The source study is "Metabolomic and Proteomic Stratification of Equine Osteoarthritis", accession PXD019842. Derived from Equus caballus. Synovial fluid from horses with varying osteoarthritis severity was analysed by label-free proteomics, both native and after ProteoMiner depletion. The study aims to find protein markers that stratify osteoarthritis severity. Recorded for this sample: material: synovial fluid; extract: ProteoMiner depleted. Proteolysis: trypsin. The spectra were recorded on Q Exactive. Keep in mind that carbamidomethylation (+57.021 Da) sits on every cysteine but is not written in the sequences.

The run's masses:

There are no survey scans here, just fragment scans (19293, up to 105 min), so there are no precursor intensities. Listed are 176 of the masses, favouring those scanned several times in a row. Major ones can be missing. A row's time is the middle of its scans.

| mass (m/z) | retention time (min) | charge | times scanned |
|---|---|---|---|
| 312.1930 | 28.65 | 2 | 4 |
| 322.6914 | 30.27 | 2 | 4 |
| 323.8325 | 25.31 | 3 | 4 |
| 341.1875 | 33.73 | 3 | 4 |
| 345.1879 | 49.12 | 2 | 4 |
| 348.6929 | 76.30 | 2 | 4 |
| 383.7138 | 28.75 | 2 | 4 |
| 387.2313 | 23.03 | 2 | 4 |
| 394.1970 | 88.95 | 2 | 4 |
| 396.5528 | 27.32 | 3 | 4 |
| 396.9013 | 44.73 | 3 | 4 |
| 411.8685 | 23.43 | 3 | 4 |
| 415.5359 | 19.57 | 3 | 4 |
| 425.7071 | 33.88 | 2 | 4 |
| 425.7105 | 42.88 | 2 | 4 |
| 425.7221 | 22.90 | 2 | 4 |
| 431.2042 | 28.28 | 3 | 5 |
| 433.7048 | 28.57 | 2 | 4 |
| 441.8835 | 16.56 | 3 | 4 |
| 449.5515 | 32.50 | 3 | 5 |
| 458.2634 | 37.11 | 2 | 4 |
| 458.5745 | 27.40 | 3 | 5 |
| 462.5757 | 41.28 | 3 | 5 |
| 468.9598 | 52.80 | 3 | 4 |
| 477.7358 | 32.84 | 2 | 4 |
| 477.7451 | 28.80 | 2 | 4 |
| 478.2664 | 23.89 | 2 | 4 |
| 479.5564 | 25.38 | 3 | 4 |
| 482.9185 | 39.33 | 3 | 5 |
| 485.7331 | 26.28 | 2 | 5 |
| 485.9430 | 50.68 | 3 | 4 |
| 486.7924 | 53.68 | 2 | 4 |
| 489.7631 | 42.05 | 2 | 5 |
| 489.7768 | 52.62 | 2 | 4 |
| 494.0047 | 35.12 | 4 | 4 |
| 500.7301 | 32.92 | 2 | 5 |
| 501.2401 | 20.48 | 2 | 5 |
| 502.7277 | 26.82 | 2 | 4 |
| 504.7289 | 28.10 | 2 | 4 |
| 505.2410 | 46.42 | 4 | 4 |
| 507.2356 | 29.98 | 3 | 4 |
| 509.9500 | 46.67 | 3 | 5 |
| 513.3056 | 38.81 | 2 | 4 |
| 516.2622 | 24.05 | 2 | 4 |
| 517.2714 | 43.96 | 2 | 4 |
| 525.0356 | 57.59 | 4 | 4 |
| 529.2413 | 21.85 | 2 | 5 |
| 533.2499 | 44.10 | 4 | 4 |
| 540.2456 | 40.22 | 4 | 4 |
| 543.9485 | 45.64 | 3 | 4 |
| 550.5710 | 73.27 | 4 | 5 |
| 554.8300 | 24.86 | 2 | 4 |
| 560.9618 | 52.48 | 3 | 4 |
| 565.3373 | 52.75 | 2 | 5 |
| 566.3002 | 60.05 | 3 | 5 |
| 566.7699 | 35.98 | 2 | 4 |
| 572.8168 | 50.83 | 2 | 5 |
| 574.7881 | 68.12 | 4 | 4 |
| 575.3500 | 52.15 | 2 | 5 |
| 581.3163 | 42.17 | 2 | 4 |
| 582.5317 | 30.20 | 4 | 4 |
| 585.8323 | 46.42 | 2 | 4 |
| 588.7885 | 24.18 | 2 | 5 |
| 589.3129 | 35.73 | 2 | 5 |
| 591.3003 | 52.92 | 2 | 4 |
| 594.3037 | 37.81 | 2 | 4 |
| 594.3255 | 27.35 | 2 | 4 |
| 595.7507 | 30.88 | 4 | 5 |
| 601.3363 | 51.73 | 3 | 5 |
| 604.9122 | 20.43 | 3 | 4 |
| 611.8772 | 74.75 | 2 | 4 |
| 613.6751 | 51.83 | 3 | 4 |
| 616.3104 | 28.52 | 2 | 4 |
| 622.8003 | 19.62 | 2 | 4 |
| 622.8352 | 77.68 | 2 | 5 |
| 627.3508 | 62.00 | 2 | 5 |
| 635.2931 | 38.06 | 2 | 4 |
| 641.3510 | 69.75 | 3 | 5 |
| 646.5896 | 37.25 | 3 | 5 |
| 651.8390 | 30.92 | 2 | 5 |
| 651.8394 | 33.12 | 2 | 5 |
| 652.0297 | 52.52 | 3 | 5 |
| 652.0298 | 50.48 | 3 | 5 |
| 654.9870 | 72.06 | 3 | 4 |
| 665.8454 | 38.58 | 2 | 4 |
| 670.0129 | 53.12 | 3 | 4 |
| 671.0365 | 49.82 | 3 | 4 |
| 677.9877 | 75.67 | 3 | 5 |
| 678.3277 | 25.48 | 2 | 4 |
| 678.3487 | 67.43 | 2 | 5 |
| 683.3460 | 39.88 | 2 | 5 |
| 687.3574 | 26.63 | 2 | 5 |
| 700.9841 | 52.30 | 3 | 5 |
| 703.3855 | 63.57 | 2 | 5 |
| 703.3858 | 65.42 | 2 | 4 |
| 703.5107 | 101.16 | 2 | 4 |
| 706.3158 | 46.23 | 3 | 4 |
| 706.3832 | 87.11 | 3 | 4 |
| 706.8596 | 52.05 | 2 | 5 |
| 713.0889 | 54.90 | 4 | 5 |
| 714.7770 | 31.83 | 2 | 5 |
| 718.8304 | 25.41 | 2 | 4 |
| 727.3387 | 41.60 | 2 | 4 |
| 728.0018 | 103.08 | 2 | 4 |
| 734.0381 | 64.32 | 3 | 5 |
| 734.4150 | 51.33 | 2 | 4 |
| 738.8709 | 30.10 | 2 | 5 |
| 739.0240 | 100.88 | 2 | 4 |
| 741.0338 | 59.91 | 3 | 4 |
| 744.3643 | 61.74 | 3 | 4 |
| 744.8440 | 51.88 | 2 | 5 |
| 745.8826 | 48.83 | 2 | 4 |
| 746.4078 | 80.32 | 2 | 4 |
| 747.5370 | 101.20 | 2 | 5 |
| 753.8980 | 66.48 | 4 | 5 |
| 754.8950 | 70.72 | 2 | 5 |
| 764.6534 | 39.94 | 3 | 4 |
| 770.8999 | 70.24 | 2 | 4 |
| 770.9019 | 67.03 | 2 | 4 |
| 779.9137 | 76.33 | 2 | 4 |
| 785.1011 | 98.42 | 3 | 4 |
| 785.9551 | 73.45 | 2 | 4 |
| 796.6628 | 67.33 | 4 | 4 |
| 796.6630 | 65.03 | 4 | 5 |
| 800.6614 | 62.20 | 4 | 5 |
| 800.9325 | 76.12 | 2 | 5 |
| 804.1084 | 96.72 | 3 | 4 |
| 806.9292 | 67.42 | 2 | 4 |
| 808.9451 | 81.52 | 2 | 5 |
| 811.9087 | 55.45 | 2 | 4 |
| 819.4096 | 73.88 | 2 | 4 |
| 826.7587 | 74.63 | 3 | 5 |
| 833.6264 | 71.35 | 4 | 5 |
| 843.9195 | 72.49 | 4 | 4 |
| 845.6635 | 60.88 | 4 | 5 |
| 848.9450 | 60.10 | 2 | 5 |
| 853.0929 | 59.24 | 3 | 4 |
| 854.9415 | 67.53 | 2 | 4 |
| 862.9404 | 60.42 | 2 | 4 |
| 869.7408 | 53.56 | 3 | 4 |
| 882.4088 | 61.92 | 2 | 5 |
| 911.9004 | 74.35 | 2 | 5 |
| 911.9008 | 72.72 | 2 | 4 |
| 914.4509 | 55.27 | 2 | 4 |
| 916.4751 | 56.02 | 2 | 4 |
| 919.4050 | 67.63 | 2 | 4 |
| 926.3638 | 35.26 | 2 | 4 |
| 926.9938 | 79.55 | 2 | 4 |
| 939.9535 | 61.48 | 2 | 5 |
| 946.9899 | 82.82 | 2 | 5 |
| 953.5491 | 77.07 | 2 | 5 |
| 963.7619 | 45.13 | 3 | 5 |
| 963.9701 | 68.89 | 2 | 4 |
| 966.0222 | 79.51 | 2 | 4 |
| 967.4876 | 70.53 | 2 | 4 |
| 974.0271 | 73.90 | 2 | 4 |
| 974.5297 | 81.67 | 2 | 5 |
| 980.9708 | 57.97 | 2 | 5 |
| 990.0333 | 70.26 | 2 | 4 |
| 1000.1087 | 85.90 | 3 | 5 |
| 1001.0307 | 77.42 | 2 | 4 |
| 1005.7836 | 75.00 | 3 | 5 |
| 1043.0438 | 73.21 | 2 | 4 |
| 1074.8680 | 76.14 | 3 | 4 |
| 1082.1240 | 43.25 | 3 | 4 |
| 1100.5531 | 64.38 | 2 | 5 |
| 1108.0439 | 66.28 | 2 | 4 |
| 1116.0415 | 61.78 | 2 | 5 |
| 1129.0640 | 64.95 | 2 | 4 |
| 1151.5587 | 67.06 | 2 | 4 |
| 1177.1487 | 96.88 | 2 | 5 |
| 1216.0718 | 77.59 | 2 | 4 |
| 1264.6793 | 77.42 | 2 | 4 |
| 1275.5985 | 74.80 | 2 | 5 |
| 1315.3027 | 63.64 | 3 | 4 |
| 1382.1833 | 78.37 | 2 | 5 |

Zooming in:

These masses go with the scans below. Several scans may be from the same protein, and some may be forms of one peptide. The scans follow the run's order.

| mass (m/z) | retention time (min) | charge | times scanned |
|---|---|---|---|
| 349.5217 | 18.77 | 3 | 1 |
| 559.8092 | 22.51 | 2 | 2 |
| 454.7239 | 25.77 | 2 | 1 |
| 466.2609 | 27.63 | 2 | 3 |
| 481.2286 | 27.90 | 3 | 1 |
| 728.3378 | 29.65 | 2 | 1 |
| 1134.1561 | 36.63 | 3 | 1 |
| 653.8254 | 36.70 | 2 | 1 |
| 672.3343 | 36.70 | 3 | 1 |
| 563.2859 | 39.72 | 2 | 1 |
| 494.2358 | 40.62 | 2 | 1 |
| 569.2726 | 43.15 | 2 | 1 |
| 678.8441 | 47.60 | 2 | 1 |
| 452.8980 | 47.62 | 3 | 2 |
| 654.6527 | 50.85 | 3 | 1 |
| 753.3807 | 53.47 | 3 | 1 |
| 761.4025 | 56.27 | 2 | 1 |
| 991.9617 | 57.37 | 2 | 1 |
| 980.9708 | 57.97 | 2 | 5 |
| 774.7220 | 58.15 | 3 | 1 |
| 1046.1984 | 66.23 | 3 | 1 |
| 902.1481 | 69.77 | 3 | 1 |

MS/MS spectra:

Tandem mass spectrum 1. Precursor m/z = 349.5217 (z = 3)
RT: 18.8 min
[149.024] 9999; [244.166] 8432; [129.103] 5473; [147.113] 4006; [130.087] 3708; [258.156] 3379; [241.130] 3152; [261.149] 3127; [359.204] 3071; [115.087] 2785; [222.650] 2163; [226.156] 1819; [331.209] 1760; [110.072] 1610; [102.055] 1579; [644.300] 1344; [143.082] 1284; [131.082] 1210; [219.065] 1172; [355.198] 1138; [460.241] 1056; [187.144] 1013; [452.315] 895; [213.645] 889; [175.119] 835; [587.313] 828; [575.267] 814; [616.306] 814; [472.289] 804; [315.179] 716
Assigned peaks:
147.113	y1 +K
244.166	y2 +P
460.241	y4 +SE
575.267	y5 +D
258.156	b2 +TR
359.204	b3 +T
472.289	b4 +L
587.313	b5 +D
129.103	y1-H2O
130.087	y1-NH3
226.156	y2-H2O
355.198	y3-H2O
241.130	b2-NH3
331.209	a3
102.055	immonium E
Best hit: TRTLDSEPK
Match confidence: 99%

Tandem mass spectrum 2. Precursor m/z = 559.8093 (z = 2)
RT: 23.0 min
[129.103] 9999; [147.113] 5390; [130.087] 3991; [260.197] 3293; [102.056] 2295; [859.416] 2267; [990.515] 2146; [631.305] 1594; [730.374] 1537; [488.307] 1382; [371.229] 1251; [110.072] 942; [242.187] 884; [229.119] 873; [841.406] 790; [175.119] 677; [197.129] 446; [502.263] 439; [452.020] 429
Assigned peaks:
147.113	y1 +K
260.197	y2 +L
488.307	y4 +VE
990.515	y10
502.263	b6
631.305	b7 +E
730.374	b8 +V
859.416	b9 +E
129.103	y1-H2O
130.087	y1-NH3
242.187	y2-H2O
371.229	y3-H2O
841.406	b9-H2O
229.119	int(EV)
102.056	immonium E
Best hit: KGSGTAEVELK
Match confidence: 99%

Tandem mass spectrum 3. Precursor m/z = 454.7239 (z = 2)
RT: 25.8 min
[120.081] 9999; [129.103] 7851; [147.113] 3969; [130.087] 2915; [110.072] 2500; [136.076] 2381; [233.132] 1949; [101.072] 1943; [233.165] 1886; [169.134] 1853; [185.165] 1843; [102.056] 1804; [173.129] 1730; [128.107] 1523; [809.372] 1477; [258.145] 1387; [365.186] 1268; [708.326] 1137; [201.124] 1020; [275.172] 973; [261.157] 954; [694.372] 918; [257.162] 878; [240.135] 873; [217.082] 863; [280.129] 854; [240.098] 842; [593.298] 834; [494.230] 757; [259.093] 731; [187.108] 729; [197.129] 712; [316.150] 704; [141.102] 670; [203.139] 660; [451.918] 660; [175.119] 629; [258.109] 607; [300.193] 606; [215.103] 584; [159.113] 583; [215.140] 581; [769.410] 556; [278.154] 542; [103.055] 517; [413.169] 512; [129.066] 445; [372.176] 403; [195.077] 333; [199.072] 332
Assigned peaks:
147.113	y1 +K
278.154	y2 +M
365.186	y3 +S
494.230	y4 +E
593.298	y5 +V
708.326	y6 +D
809.372	y7 +T
201.124	b2 +VT
316.150	b3 +D
129.103	y1-H2O
130.087	y1-NH3
173.129	a2
102.056	immonium E
Best hit: VTDVESMK
Match confidence: 99%

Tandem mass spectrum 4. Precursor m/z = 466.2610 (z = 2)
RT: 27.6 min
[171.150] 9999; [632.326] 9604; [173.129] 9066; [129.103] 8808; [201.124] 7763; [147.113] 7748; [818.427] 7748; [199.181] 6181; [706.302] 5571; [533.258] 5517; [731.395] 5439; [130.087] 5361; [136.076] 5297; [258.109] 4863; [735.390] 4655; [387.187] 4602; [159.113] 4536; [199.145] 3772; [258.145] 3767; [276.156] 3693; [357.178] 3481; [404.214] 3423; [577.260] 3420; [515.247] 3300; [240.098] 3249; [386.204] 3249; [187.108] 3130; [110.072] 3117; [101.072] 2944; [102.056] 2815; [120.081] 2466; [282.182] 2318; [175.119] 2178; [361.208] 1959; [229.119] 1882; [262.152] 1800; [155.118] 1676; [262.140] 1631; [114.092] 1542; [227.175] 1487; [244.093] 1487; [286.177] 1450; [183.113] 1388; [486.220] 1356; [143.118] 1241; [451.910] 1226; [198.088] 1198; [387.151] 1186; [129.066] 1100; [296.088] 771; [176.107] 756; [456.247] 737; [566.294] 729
Assigned peaks:
147.113	y1 +K
276.156	y2 +E
404.214	y3 +Q
533.258	y4 +E
632.326	y5 +V
731.395	y6 +V
818.427	y7 +S
201.124	b2 +LS
129.103	y1-H2O
130.087	y1-NH3
258.145	y2-H2O
386.204	y3-H2O
387.187	y3-NH3
515.247	y4-H2O
183.113	b2-H2O
282.182	b3-H2O
173.129	a2
159.113	int(SV-CO)
171.150	int(VV-CO)
187.108	int(SV)
199.145	int(VV)
229.119	int(VE)
240.098	int(EQ-H2O)
258.109	int(EQ)
286.177	int(SVV)
357.178	int(VEQ)
387.151	int(EQE)
456.247	int(VVEQ)
486.220	int(VEQE)
101.072	immonium Q
102.056	immonium E
Best hit: LSVVEQEK
Match confidence: 99%

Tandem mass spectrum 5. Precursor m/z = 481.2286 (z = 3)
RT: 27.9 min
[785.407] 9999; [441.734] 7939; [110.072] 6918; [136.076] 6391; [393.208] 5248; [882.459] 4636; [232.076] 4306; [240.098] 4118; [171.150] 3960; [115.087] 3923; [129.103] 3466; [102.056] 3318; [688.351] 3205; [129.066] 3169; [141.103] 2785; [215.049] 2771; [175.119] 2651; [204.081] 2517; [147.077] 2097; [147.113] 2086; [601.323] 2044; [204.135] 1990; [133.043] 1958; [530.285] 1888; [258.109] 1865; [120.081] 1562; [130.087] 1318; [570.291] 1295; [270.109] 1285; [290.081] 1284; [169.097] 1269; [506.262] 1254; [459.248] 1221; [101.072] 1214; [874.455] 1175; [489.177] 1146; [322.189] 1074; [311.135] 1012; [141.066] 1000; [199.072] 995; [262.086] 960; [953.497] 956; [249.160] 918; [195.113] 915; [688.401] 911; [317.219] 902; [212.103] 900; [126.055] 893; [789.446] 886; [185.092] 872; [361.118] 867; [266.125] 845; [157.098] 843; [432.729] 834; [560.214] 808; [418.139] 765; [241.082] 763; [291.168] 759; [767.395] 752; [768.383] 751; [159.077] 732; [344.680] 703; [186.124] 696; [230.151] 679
Assigned peaks:
175.119	y1 +R
322.189	y2 +F
459.248	y3 +H
530.285	y4 +A
601.323	y5 +A
688.351	y6 +S
344.680	y6^2+
785.407	y7 +P
393.208	y7^2+
882.459	y8 +P
441.734	y8^2+
953.497	y9 +A
232.076	b2 +AC
361.118	b3 +E
489.177	b4 +Q
560.214	b5 +A
767.395	y7-H2O
768.383	y7-NH3
432.729	y8-H2O^2+
204.081	a2
141.066	int(SA-H2O)
141.103	int(AP-CO)
157.098	int(PS-CO)
159.077	int(SA)
169.097	int(AP)
185.092	int(PS)
195.113	int(PP)
240.098	int(EQ-H2O)
258.109	int(EQ)
262.086	int(CE-CO)
290.081	int(CE)
418.139	int(CEQ)
101.072	immonium Q
102.056	immonium E
110.072	immonium H
120.081	immonium F
133.043	immonium C(cam)
Best hit: ACEQAPPSAAHFR
Match confidence: 99%

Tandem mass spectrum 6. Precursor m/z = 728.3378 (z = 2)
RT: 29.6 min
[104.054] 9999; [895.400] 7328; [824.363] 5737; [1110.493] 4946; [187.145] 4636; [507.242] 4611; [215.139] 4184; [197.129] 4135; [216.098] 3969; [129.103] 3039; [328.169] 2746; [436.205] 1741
Assigned peaks:
436.205	y4
507.242	y5 +A
824.363	y8 +STE
895.400	y9 +A
1110.493	y11 +SQ
215.139	b2 +LT
129.103	y1-H2O
197.129	b2-H2O
328.169	b3-H2O
187.145	a2
216.098	int(SQ)
104.054	immonium M
Best hit: LTMSQASTEASSDK
Match confidence: 90%

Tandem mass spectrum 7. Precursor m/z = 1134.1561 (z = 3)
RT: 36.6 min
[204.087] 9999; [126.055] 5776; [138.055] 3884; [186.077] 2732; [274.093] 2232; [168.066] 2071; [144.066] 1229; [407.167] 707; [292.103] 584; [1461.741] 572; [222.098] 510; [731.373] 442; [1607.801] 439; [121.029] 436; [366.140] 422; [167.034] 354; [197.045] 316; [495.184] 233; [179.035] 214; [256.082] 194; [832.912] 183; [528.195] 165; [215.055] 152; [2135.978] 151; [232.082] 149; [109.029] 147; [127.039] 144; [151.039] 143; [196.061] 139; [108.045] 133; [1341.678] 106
Assigned peaks: none
Best hit: no reliable match

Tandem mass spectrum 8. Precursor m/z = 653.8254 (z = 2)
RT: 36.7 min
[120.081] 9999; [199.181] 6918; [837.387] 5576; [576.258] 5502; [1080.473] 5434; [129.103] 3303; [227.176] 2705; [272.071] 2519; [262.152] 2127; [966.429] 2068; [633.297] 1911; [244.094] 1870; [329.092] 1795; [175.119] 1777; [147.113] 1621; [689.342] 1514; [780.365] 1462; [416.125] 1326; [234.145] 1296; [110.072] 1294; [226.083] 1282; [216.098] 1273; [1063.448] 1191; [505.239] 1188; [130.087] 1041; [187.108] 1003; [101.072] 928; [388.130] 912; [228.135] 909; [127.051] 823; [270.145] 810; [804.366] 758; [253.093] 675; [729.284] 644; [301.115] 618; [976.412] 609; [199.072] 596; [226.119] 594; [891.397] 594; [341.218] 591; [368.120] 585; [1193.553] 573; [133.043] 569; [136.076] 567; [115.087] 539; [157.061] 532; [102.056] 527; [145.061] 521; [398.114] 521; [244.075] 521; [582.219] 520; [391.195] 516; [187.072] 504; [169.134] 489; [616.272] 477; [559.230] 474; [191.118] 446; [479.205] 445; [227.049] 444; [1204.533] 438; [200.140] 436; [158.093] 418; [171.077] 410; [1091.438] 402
Assigned peaks:
175.119	y1 +R
262.152	y2 +S
391.195	y3 +E
505.239	y4 +N
633.297	y5 +Q
780.365	y6 +F
837.387	y7 +G
966.429	y8 +E
1080.473	y9 +N
1193.553	y10 +L
227.176	b2 +LL
341.218	b3 +N
158.093	y1-NH3
616.272	y5-NH3
1063.448	y9-NH3
199.181	a2
187.072	int(EG)
200.140	int(LN-CO)
216.098	int(NE-CO)
226.083	int(NE-H2O)
228.135	int(LN)
244.094	int(NE)
301.115	int(NEG)
101.072	immonium Q
102.056	immonium E
120.081	immonium F
Best hit: LLNEGFQNESR
Match confidence: 99%

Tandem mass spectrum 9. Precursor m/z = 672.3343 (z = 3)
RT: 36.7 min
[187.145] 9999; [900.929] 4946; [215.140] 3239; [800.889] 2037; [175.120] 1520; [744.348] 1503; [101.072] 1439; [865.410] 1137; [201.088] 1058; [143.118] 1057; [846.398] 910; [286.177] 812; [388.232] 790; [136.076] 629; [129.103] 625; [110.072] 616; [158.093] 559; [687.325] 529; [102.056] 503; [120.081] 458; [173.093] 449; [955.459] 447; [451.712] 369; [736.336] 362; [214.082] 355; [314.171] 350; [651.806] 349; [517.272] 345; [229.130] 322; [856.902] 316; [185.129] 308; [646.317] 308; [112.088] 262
Assigned peaks:
175.120	y1 +R
388.232	y4 +AAA
517.272	y5 +E
646.317	y6 +E
846.398	y8 +AE
651.806	y12^2+
687.325	y13^2+ +A
744.348	y14^2+ +N
800.889	y15^2+ +I
865.410	y16^2+ +E
900.929	y17^2+ +A
215.140	b2 +TL
286.177	b3 +A
158.093	y1-NH3
229.130	y2-NH3
856.902	y16-NH3^2+
187.145	a2
173.093	int(AE-CO)
185.129	int(LA)
201.088	int(AE)
314.171	int(LAE)
102.056	immonium E
112.088	immonium R-NH3
Best hit: TLAEINANRADAEEEAAAR
Match confidence: 99%

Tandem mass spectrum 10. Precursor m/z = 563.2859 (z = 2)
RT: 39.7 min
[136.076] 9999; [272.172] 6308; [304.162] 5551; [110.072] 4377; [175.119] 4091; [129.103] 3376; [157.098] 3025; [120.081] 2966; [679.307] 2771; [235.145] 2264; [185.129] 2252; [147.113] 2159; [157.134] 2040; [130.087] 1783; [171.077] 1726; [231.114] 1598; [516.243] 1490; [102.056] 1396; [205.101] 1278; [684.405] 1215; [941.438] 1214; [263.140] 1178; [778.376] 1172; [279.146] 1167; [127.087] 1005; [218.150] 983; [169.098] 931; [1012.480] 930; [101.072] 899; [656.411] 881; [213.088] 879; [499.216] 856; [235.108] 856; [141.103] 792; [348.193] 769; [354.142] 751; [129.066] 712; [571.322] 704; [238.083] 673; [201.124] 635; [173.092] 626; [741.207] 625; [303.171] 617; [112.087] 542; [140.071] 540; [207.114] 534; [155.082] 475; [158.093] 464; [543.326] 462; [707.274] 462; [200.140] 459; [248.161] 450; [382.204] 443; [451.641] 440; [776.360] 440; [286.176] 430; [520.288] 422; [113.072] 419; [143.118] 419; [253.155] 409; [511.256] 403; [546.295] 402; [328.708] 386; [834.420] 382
Assigned peaks:
175.119	y1 +R
304.162	y2 +E
516.243	y4 +PD
679.307	y5 +Y
778.376	y6 +V
941.438	y7 +Y
1012.480	y8 +A
185.129	b2 +IA
348.193	b3 +Y
158.093	y1-NH3
499.216	y4-NH3
157.134	a2
102.056	immonium E
112.087	immonium R-NH3
136.076	immonium Y
Best hit: IAYVYPDER
Match confidence: 99%

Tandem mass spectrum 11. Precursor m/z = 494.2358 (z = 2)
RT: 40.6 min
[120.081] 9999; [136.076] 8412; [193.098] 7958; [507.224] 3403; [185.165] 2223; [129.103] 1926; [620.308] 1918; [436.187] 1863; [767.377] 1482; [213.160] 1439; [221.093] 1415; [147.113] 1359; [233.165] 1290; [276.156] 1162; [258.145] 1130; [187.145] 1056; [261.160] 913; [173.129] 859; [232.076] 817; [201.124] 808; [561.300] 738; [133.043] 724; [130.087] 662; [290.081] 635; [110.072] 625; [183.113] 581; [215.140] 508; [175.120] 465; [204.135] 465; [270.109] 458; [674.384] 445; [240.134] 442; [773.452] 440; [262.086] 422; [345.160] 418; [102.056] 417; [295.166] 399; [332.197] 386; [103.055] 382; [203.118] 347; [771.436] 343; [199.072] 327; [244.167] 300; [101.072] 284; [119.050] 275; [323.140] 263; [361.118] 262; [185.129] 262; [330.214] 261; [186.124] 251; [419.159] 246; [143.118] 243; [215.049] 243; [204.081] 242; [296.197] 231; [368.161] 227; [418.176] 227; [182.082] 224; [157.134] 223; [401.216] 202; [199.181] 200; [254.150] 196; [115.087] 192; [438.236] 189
Assigned peaks:
147.113	y1 +K
276.156	y2 +E
436.187	y3 +C
507.224	y4 +A
620.308	y5 +L
767.377	y6 +F
221.093	b2 +GY
368.161	b3 +F
129.103	y1-H2O
130.087	y1-NH3
258.145	y2-H2O
418.176	y3-H2O
419.159	y3-NH3
193.098	a2
157.134	int(LA-CO)
185.129	int(LA)
204.081	int(AC-CO)
232.076	int(AC)
233.165	int(FL-CO)
261.160	int(FL)
262.086	int(CE-CO)
290.081	int(CE)
332.197	int(FLA)
345.160	int(LAC)
361.118	int(ACE)
102.056	immonium E
120.081	immonium F
133.043	immonium C(cam)
136.076	immonium Y
Best hit: GYFLACEK
Match confidence: 99%

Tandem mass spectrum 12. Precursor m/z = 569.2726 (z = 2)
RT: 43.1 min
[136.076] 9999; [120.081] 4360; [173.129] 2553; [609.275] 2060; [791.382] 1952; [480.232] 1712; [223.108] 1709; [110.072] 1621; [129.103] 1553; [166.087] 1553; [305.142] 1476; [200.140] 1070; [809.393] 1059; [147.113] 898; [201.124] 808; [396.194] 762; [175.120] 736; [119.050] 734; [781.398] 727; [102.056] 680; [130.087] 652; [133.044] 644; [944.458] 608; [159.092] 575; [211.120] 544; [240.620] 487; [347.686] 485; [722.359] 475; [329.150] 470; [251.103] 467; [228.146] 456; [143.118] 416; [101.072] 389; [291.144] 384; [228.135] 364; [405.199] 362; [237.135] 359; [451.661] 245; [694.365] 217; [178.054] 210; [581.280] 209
Assigned peaks:
166.087	y1 +F
329.150	y2 +Y
228.146	b2 +AR
480.232	b4 +HD
240.620	b4^2+
609.275	b5 +E
305.142	b5^2+
722.359	b6 +L
809.393	b7 +S
405.199	b7^2+
211.120	b2-NH3
791.382	b7-H2O
396.194	b7-H2O^2+
581.280	a5
694.365	a6
781.398	a7
173.129	int(LS-CO)
201.124	int(LS)
223.108	int(SY-CO)
251.103	int(SY)
102.056	immonium E
110.072	immonium H
120.081	immonium F
136.076	immonium Y
Best hit: ARHDELSYF
Match confidence: 99%

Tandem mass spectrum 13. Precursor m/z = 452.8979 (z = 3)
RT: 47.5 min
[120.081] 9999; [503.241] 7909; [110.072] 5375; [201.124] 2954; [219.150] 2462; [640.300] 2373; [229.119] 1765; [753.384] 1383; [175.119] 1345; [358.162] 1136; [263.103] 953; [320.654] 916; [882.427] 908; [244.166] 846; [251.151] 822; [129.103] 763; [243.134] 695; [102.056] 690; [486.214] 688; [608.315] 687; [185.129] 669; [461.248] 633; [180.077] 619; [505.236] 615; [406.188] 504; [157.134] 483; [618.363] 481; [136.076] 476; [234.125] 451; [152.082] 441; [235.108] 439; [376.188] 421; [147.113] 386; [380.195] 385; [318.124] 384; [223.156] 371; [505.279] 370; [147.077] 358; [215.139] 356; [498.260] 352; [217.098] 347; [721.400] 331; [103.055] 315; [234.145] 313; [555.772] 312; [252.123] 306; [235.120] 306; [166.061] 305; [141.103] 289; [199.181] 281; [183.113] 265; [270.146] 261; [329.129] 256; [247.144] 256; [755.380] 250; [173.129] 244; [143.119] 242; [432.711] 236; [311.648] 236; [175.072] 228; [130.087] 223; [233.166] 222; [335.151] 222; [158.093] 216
Assigned peaks:
175.119	y1 +R
335.151	y2 +C
406.188	y3 +A
503.241	y4 +P
252.123	y4^2+
640.300	y5 +H
320.654	y5^2+
753.384	y6 +L
882.427	y7 +E
498.260	y8^2+ +L
555.772	y9^2+ +D
247.144	b2 +VF
158.093	y1-NH3
318.124	y2-NH3
486.214	y4-NH3
432.711	y7-H2O^2+
219.150	a2
201.124	int(DL-CO)
215.139	int(LE-CO)
223.156	int(LH-CO)
229.119	int(DL)
235.108	int(FD-CO)
235.120	int(HP)
243.134	int(LE)
251.151	int(LH)
263.103	int(FD)
329.129	int(PAC)
358.162	int(DLE)
376.188	int(FDL)
380.195	int(ELH)
102.056	immonium E
110.072	immonium H
120.081	immonium F
Best hit: VFDLELHPACR
Match confidence: 99%

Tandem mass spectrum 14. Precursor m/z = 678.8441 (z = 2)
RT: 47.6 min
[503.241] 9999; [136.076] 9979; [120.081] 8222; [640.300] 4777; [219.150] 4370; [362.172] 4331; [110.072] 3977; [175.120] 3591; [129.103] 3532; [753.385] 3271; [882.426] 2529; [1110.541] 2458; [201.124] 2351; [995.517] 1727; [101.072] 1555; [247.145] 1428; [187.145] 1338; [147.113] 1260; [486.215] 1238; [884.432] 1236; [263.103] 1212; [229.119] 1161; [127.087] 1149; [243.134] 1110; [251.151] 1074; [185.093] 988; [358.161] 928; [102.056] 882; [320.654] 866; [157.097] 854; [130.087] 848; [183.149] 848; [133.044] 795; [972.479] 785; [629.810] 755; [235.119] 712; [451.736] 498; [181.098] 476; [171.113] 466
Same neutral mass as scan 13, in a different charge state and at about the same time. Shared peaks include that scan's b2, y1, y4, y5, y5^2+, y6 and y7.
Assigned peaks:
175.120	y1 +R
503.241	y4 +PAC
640.300	y5 +H
320.654	y5^2+
753.385	y6 +L
882.426	y7 +E
995.517	y8 +L
1110.541	y9 +D
247.145	b2 +VF
362.172	b3 +D
486.215	y4-NH3
219.150	a2
201.124	int(DL-CO)
229.119	int(DL)
235.119	int(HP)
243.134	int(LE)
251.151	int(LH)
263.103	int(FD)
358.161	int(DLE)
102.056	immonium E
110.072	immonium H
120.081	immonium F
133.044	immonium C(cam)
Best hit: VFDLELHPACR
Match confidence: 99%

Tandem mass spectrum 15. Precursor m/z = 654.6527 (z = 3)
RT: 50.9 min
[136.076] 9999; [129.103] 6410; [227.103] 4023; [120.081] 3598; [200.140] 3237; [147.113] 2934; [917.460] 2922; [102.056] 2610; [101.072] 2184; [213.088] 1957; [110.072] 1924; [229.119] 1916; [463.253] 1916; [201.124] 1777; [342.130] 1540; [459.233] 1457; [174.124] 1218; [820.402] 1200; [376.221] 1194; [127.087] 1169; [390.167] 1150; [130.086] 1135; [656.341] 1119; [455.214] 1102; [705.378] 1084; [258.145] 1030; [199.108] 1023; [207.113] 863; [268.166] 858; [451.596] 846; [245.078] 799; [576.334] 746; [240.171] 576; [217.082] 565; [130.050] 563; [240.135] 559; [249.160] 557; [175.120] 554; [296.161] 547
Assigned peaks:
147.113	y1 +K
376.221	y3 +TQ
463.253	y4 +S
576.334	y5 +I
705.378	y6 +E
820.402	y7 +D
917.460	y8 +P
459.233	y8^2+
229.119	b2 +ID
129.103	y1-H2O
130.086	y1-NH3
258.145	y2-NH3
201.124	a2
199.108	int(PE-CO)
213.088	int(PD)
217.082	int(DE-CO)
227.103	int(PE)
245.078	int(DE)
342.130	int(EPD)
390.167	int(PEY)
455.214	int(DLPE)
101.072	immonium Q
102.056	immonium E
136.076	immonium Y
Best hit: IDLPEYQGEPDEISTQK
Match confidence: 99%

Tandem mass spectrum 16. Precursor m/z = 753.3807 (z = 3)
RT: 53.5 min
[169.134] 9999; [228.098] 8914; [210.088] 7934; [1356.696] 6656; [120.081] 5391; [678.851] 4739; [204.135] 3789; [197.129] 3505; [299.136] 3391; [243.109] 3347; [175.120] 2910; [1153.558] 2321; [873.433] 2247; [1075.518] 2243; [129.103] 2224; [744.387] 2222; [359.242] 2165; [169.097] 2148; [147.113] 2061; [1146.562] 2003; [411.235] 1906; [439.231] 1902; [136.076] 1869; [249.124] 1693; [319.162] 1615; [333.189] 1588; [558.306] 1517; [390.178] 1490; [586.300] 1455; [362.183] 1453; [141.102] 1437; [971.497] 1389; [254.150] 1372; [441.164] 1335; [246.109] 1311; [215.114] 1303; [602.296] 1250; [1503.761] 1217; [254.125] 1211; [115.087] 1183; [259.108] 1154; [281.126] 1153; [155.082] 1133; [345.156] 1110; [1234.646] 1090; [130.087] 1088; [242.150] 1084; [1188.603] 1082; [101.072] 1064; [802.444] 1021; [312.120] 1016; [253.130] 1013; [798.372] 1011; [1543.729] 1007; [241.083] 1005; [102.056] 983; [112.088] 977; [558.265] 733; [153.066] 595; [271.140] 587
Assigned peaks:
147.113	y1 +K
204.135	y2 +G
319.162	y3 +D
602.296	y5 +PW
1075.518	y9
1188.603	y10 +I
1356.696	y12 +PA
678.851	y12^2+
1503.761	y13 +F
873.433	y17^2+
971.497	y19^2+ +PV
246.109	b3 +GST
129.103	y1-H2O
130.087	y1-NH3
228.098	b3-H2O
299.136	b4-H2O
243.109	int(GGGA)
254.150	int(PVG)
271.140	int(VGGG)
439.231	int(PVGGGA)
102.056	immonium E
112.088	immonium R-NH3
120.081	immonium F
Best hit: GSTAPVGGGAFPAISTREPWDGK
Match confidence: 99%

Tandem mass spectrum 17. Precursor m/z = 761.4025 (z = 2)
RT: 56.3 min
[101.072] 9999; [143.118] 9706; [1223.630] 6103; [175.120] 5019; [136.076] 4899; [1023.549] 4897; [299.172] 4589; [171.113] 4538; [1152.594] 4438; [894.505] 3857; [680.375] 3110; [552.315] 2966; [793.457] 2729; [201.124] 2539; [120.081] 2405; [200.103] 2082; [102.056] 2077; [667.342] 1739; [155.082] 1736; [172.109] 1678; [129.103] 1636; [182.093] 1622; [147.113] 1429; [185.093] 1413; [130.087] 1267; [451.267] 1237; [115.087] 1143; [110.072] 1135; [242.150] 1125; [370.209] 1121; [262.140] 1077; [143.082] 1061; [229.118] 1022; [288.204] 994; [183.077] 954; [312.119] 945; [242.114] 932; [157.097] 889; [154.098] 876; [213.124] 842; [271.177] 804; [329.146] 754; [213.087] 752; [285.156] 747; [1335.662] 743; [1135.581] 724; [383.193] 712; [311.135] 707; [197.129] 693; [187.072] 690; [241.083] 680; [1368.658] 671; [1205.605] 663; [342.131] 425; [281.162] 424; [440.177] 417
Assigned peaks:
175.120	y1 +R
288.204	y2 +L
451.267	y3 +Y
552.315	y4 +T
680.375	y5 +Q
793.457	y6 +L
894.505	y7 +T
1023.549	y8 +E
1152.594	y9 +E
1223.630	y10 +A
171.113	b2 +GI
299.172	b3 +Q
370.209	b4 +A
667.342	y11-H2O^2+
281.162	b3-H2O
143.118	a2
271.177	a3
172.109	int(QA-CO)
200.103	int(QA)
242.150	int(IQ)
311.135	int(QAE-H2O)
329.146	int(QAE)
101.072	immonium Q
102.056	immonium E
136.076	immonium Y
Best hit: GIQAEETLQTYLR
Match confidence: 99%

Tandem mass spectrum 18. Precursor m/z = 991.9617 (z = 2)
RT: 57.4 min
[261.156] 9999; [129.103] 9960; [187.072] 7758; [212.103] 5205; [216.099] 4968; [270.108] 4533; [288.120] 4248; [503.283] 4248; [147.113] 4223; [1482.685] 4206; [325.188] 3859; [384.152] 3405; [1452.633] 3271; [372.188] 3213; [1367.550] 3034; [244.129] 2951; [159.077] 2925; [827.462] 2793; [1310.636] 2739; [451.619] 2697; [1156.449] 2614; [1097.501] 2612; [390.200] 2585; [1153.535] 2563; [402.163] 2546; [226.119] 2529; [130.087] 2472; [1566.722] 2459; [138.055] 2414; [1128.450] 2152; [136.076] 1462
Assigned peaks:
147.113	y1 +K
261.156	y2 +N
390.200	y3 +E
503.283	y4 +L
827.462	y7 +PNI
1310.636	y12
1482.685	y14 +GD
187.072	b2 +DA
288.120	b3 +T
402.163	b4 +N
1156.449	b12
1367.550	b14 +PN
129.103	y1-H2O
130.087	y1-NH3
244.129	y2-NH3
372.188	y3-H2O
270.108	b3-H2O
384.152	b4-H2O
159.077	a2
212.103	int(PN)
216.099	int(TN)
325.188	int(PNI)
Best hit: DATNVGDEGGFAPNILENK plus a sodium ion in place of a proton (+21.982 Da), site not determined
Match confidence: 90%

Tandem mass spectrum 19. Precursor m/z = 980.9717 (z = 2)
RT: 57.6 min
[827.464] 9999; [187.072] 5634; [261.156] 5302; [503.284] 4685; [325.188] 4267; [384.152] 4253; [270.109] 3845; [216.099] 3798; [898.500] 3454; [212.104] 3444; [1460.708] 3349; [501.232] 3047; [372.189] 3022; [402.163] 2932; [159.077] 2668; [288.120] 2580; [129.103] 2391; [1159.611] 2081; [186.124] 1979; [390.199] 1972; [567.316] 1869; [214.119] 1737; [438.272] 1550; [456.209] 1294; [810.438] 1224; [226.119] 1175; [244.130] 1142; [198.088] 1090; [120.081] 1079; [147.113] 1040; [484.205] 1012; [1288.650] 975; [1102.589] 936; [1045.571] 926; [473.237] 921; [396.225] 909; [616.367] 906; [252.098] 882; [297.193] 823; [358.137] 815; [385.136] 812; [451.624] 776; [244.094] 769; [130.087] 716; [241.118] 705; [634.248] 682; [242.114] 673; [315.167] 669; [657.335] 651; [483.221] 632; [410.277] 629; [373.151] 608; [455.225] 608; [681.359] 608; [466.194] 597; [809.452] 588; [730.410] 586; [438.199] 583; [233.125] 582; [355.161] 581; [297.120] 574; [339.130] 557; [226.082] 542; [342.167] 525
Relative to scan 18, the neutral mass is about 21.98 Da lighter. Recurring here: scan 18's b2, b3, b4, y1, y2, y3, y4 and y7. Moved by the same mass: scan 18's y12 to 1288.650, y14 to 1460.708.
Assigned peaks:
147.113	y1 +K
261.156	y2 +N
390.199	y3 +E
503.284	y4 +L
616.367	y5 +I
730.410	y6 +N
827.464	y7 +P
898.500	y8 +A
1045.571	y9 +F
1102.589	y10 +G
1159.611	y11 +G
1288.650	y12 +E
1460.708	y14 +GD
187.072	b2 +DA
288.120	b3 +T
402.163	b4 +N
501.232	b5 +V
129.103	y1-H2O
130.087	y1-NH3
244.130	y2-NH3
372.189	y3-H2O
809.452	y7-H2O
810.438	y7-NH3
270.109	b3-H2O
384.152	b4-H2O
385.136	b4-NH3
483.221	b5-H2O
484.205	b5-NH3
159.077	a2
473.237	a5
186.124	int(NV-CO)
198.088	int(TN-H2O)
212.104	int(PN)
214.119	int(NV)
216.099	int(TN)
226.082	int(EN-H2O)
244.094	int(EN)
315.167	int(TNV)
325.188	int(PNI)
396.225	int(APNI)
438.272	int(PNIL)
567.316	int(PNILE)
681.359	int(PNILEN)
120.081	immonium F
Best hit: DATNVGDEGGFAPNILENK
Match confidence: 99%

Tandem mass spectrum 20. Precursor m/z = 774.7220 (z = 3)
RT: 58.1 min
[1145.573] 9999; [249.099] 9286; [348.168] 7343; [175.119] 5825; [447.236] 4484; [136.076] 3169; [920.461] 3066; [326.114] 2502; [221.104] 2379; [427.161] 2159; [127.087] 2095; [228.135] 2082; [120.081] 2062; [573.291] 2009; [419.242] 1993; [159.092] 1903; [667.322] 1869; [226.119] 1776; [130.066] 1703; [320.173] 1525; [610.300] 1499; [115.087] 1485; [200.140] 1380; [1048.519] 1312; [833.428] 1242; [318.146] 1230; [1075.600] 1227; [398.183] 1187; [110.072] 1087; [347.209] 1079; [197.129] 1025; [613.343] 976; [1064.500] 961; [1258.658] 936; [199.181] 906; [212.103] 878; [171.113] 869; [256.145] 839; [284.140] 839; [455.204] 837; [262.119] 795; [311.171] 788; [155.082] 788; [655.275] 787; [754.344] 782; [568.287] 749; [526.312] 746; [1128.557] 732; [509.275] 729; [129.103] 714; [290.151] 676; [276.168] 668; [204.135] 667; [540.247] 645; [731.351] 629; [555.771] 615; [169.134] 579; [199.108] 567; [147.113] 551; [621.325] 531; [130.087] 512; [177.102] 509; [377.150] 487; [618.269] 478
Assigned peaks:
175.119	y1 +R
276.168	y2 +T
526.312	y4 +HL
613.343	y5 +S
833.428	y7 +GY
920.461	y8 +S
1048.519	y9 +Q
1145.573	y10 +P
573.291	y10^2+
1258.658	y11 +L
249.099	b2 +(pyro)-QH
348.168	b3 +V
447.236	b4 +V
610.300	b5 +Y
667.322	b6 +G
1064.500	b9 +PWN
1128.557	y10-NH3
621.325	y11-NH3^2+
221.104	a2
320.173	a3
419.242	a4
127.087	int(GP-CO)
155.082	int(GP)
200.140	int(NL-CO)
226.119	int(PQ)
228.135	int(NL)
256.145	int(PW-CO)
284.140	int(PW)
318.146	int(YGP)
398.183	int(PWN)
455.204	int(GPWN)
110.072	immonium H
136.076	immonium Y
159.092	immonium W
Best hit: (pyro)-QHVVYGPWNLPQSGYSHLTR
Match confidence: 99%

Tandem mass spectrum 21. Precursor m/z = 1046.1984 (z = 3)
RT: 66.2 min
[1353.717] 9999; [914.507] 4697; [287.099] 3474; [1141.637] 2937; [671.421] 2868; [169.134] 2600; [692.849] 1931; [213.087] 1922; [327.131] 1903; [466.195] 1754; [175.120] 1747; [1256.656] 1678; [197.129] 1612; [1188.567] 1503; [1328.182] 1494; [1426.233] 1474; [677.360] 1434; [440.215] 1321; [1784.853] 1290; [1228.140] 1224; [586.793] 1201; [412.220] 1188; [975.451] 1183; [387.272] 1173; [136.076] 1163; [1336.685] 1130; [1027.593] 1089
Assigned peaks:
175.120	y1 +R
387.272	y3 +LV
671.421	y6 +GQV
914.507	y8 +NE
1027.593	y9 +I
1141.637	y10 +N
1256.656	y11 +D
1353.717	y12 +P
677.360	y12^2+
1228.140	y21^2+
1328.182	y23^2+ +AE
1426.233	y25^2+ +PV
1336.685	y12-NH3
169.134	int(PV-CO)
197.129	int(PV)
213.087	int(PD)
327.131	int(PDN)
440.215	int(NLPD)
Best hit: NGNPVAEN(deam)FRVEEVNLPDNINEGQVLVR
Match confidence: 35%
Next best: NGNPVAENFRVEEVN(deam)LPDNINEGQVLVR (prob. 35%); N(deam)GNPVAENFRVEEVNLPDNINEGQVLVR (prob. 10%)
The site of the modification is ambiguous.

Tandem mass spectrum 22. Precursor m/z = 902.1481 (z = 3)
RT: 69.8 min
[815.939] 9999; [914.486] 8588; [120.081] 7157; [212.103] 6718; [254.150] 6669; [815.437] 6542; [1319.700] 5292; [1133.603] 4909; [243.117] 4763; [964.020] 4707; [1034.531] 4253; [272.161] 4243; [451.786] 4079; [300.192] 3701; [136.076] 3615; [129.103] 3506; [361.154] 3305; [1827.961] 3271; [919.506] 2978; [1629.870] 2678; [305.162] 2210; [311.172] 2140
Assigned peaks:
919.506	y7
1034.531	y8 +D
1133.603	y9 +V
1319.700	y11 +SV
1629.870	y14 +PNV
815.437	y14^2+
1827.961	y16 +PT
914.486	y16^2+
964.020	y17^2+ +V
272.161	b3 +LTG
129.103	y1-H2O
254.150	b3-H2O
212.103	int(PN)
311.172	int(PNV)
361.154	int(TGMA)
120.081	immonium F
815.939	y14^2+ isotope
Best hit: LTGMAFRVPTPNVSVVDLTCRLEK isolated at M+1
Match confidence: 90%

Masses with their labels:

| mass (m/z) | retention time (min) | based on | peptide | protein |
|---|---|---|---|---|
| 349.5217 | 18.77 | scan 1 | TRTLDSEPK | GLUL |
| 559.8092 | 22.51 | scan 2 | KGSGTAEVELK | PKM |
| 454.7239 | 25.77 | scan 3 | VTDVESMK | PLBD1 |
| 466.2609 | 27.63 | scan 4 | LSVVEQEK | ENO1 |
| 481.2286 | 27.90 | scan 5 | ACEQAPPSAAHFR | CILP |
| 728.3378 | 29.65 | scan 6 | LTMSQASTEASSDK | PADI2 |
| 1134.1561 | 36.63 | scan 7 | unknown | - |
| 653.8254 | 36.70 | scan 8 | LLNEGFQNESR | Guanylate binding protein 1 (A0A5F5PZ45) |
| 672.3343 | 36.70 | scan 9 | TLAEINANRADAEEEAAAR | DYNC1I2 |
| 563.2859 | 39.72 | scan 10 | IAYVYPDER | SETD7 |
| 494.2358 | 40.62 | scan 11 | GYFLACEK | IL18 |
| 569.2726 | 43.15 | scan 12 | ARHDELSYF | Cystatin domain-containing protein (A0A9L0TL07) |
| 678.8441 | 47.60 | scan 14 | VFDLELHPACR | PCOLCE |
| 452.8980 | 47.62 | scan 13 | VFDLELHPACR | PCOLCE |
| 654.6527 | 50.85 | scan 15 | IDLPEYQGEPDEISTQK | ITPA |
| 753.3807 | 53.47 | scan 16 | GSTAPVGGGAFPAISTREPWDGK | PDIA6 |
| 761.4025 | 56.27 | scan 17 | GIQAEETLQTYLR | Guanylate binding protein 1 (A0A5F5PZ45) |
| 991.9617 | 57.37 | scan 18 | DATNVGDEGGFAPNILENK with a sodium ion in place of a proton (+21.982 Da); the site is not settled | ENO1 |
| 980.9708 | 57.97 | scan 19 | DATNVGDEGGFAPNILENK | ENO1 |
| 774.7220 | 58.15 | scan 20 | (pyro)-QHVVYGPWNLPQSGYSHLTR | ECM1 |
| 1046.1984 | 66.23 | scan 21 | NGNPVAEN(deam)FRVEEVNLPDNINEGQVLVR (only a guess) | PTGR2, if the peptide is right |
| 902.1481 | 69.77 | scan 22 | LTGMAFRVPTPNVSVVDLTCRLEK isolated at M+1 | GAPDH |

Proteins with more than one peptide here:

- Scans 4, 18 and 19: 2 peptides of phosphopyruvate hydratase (ENO1, A0A3Q2IEM4). These scans cover residues 205-212 and 326-344 of its 557 residues.
- Scans 8 and 17: 2 peptides of Guanylate binding protein 1 (LOC100052081, A0A5F5PZ45). These scans cover residues 483-495 and 589-599 of its 622 residues.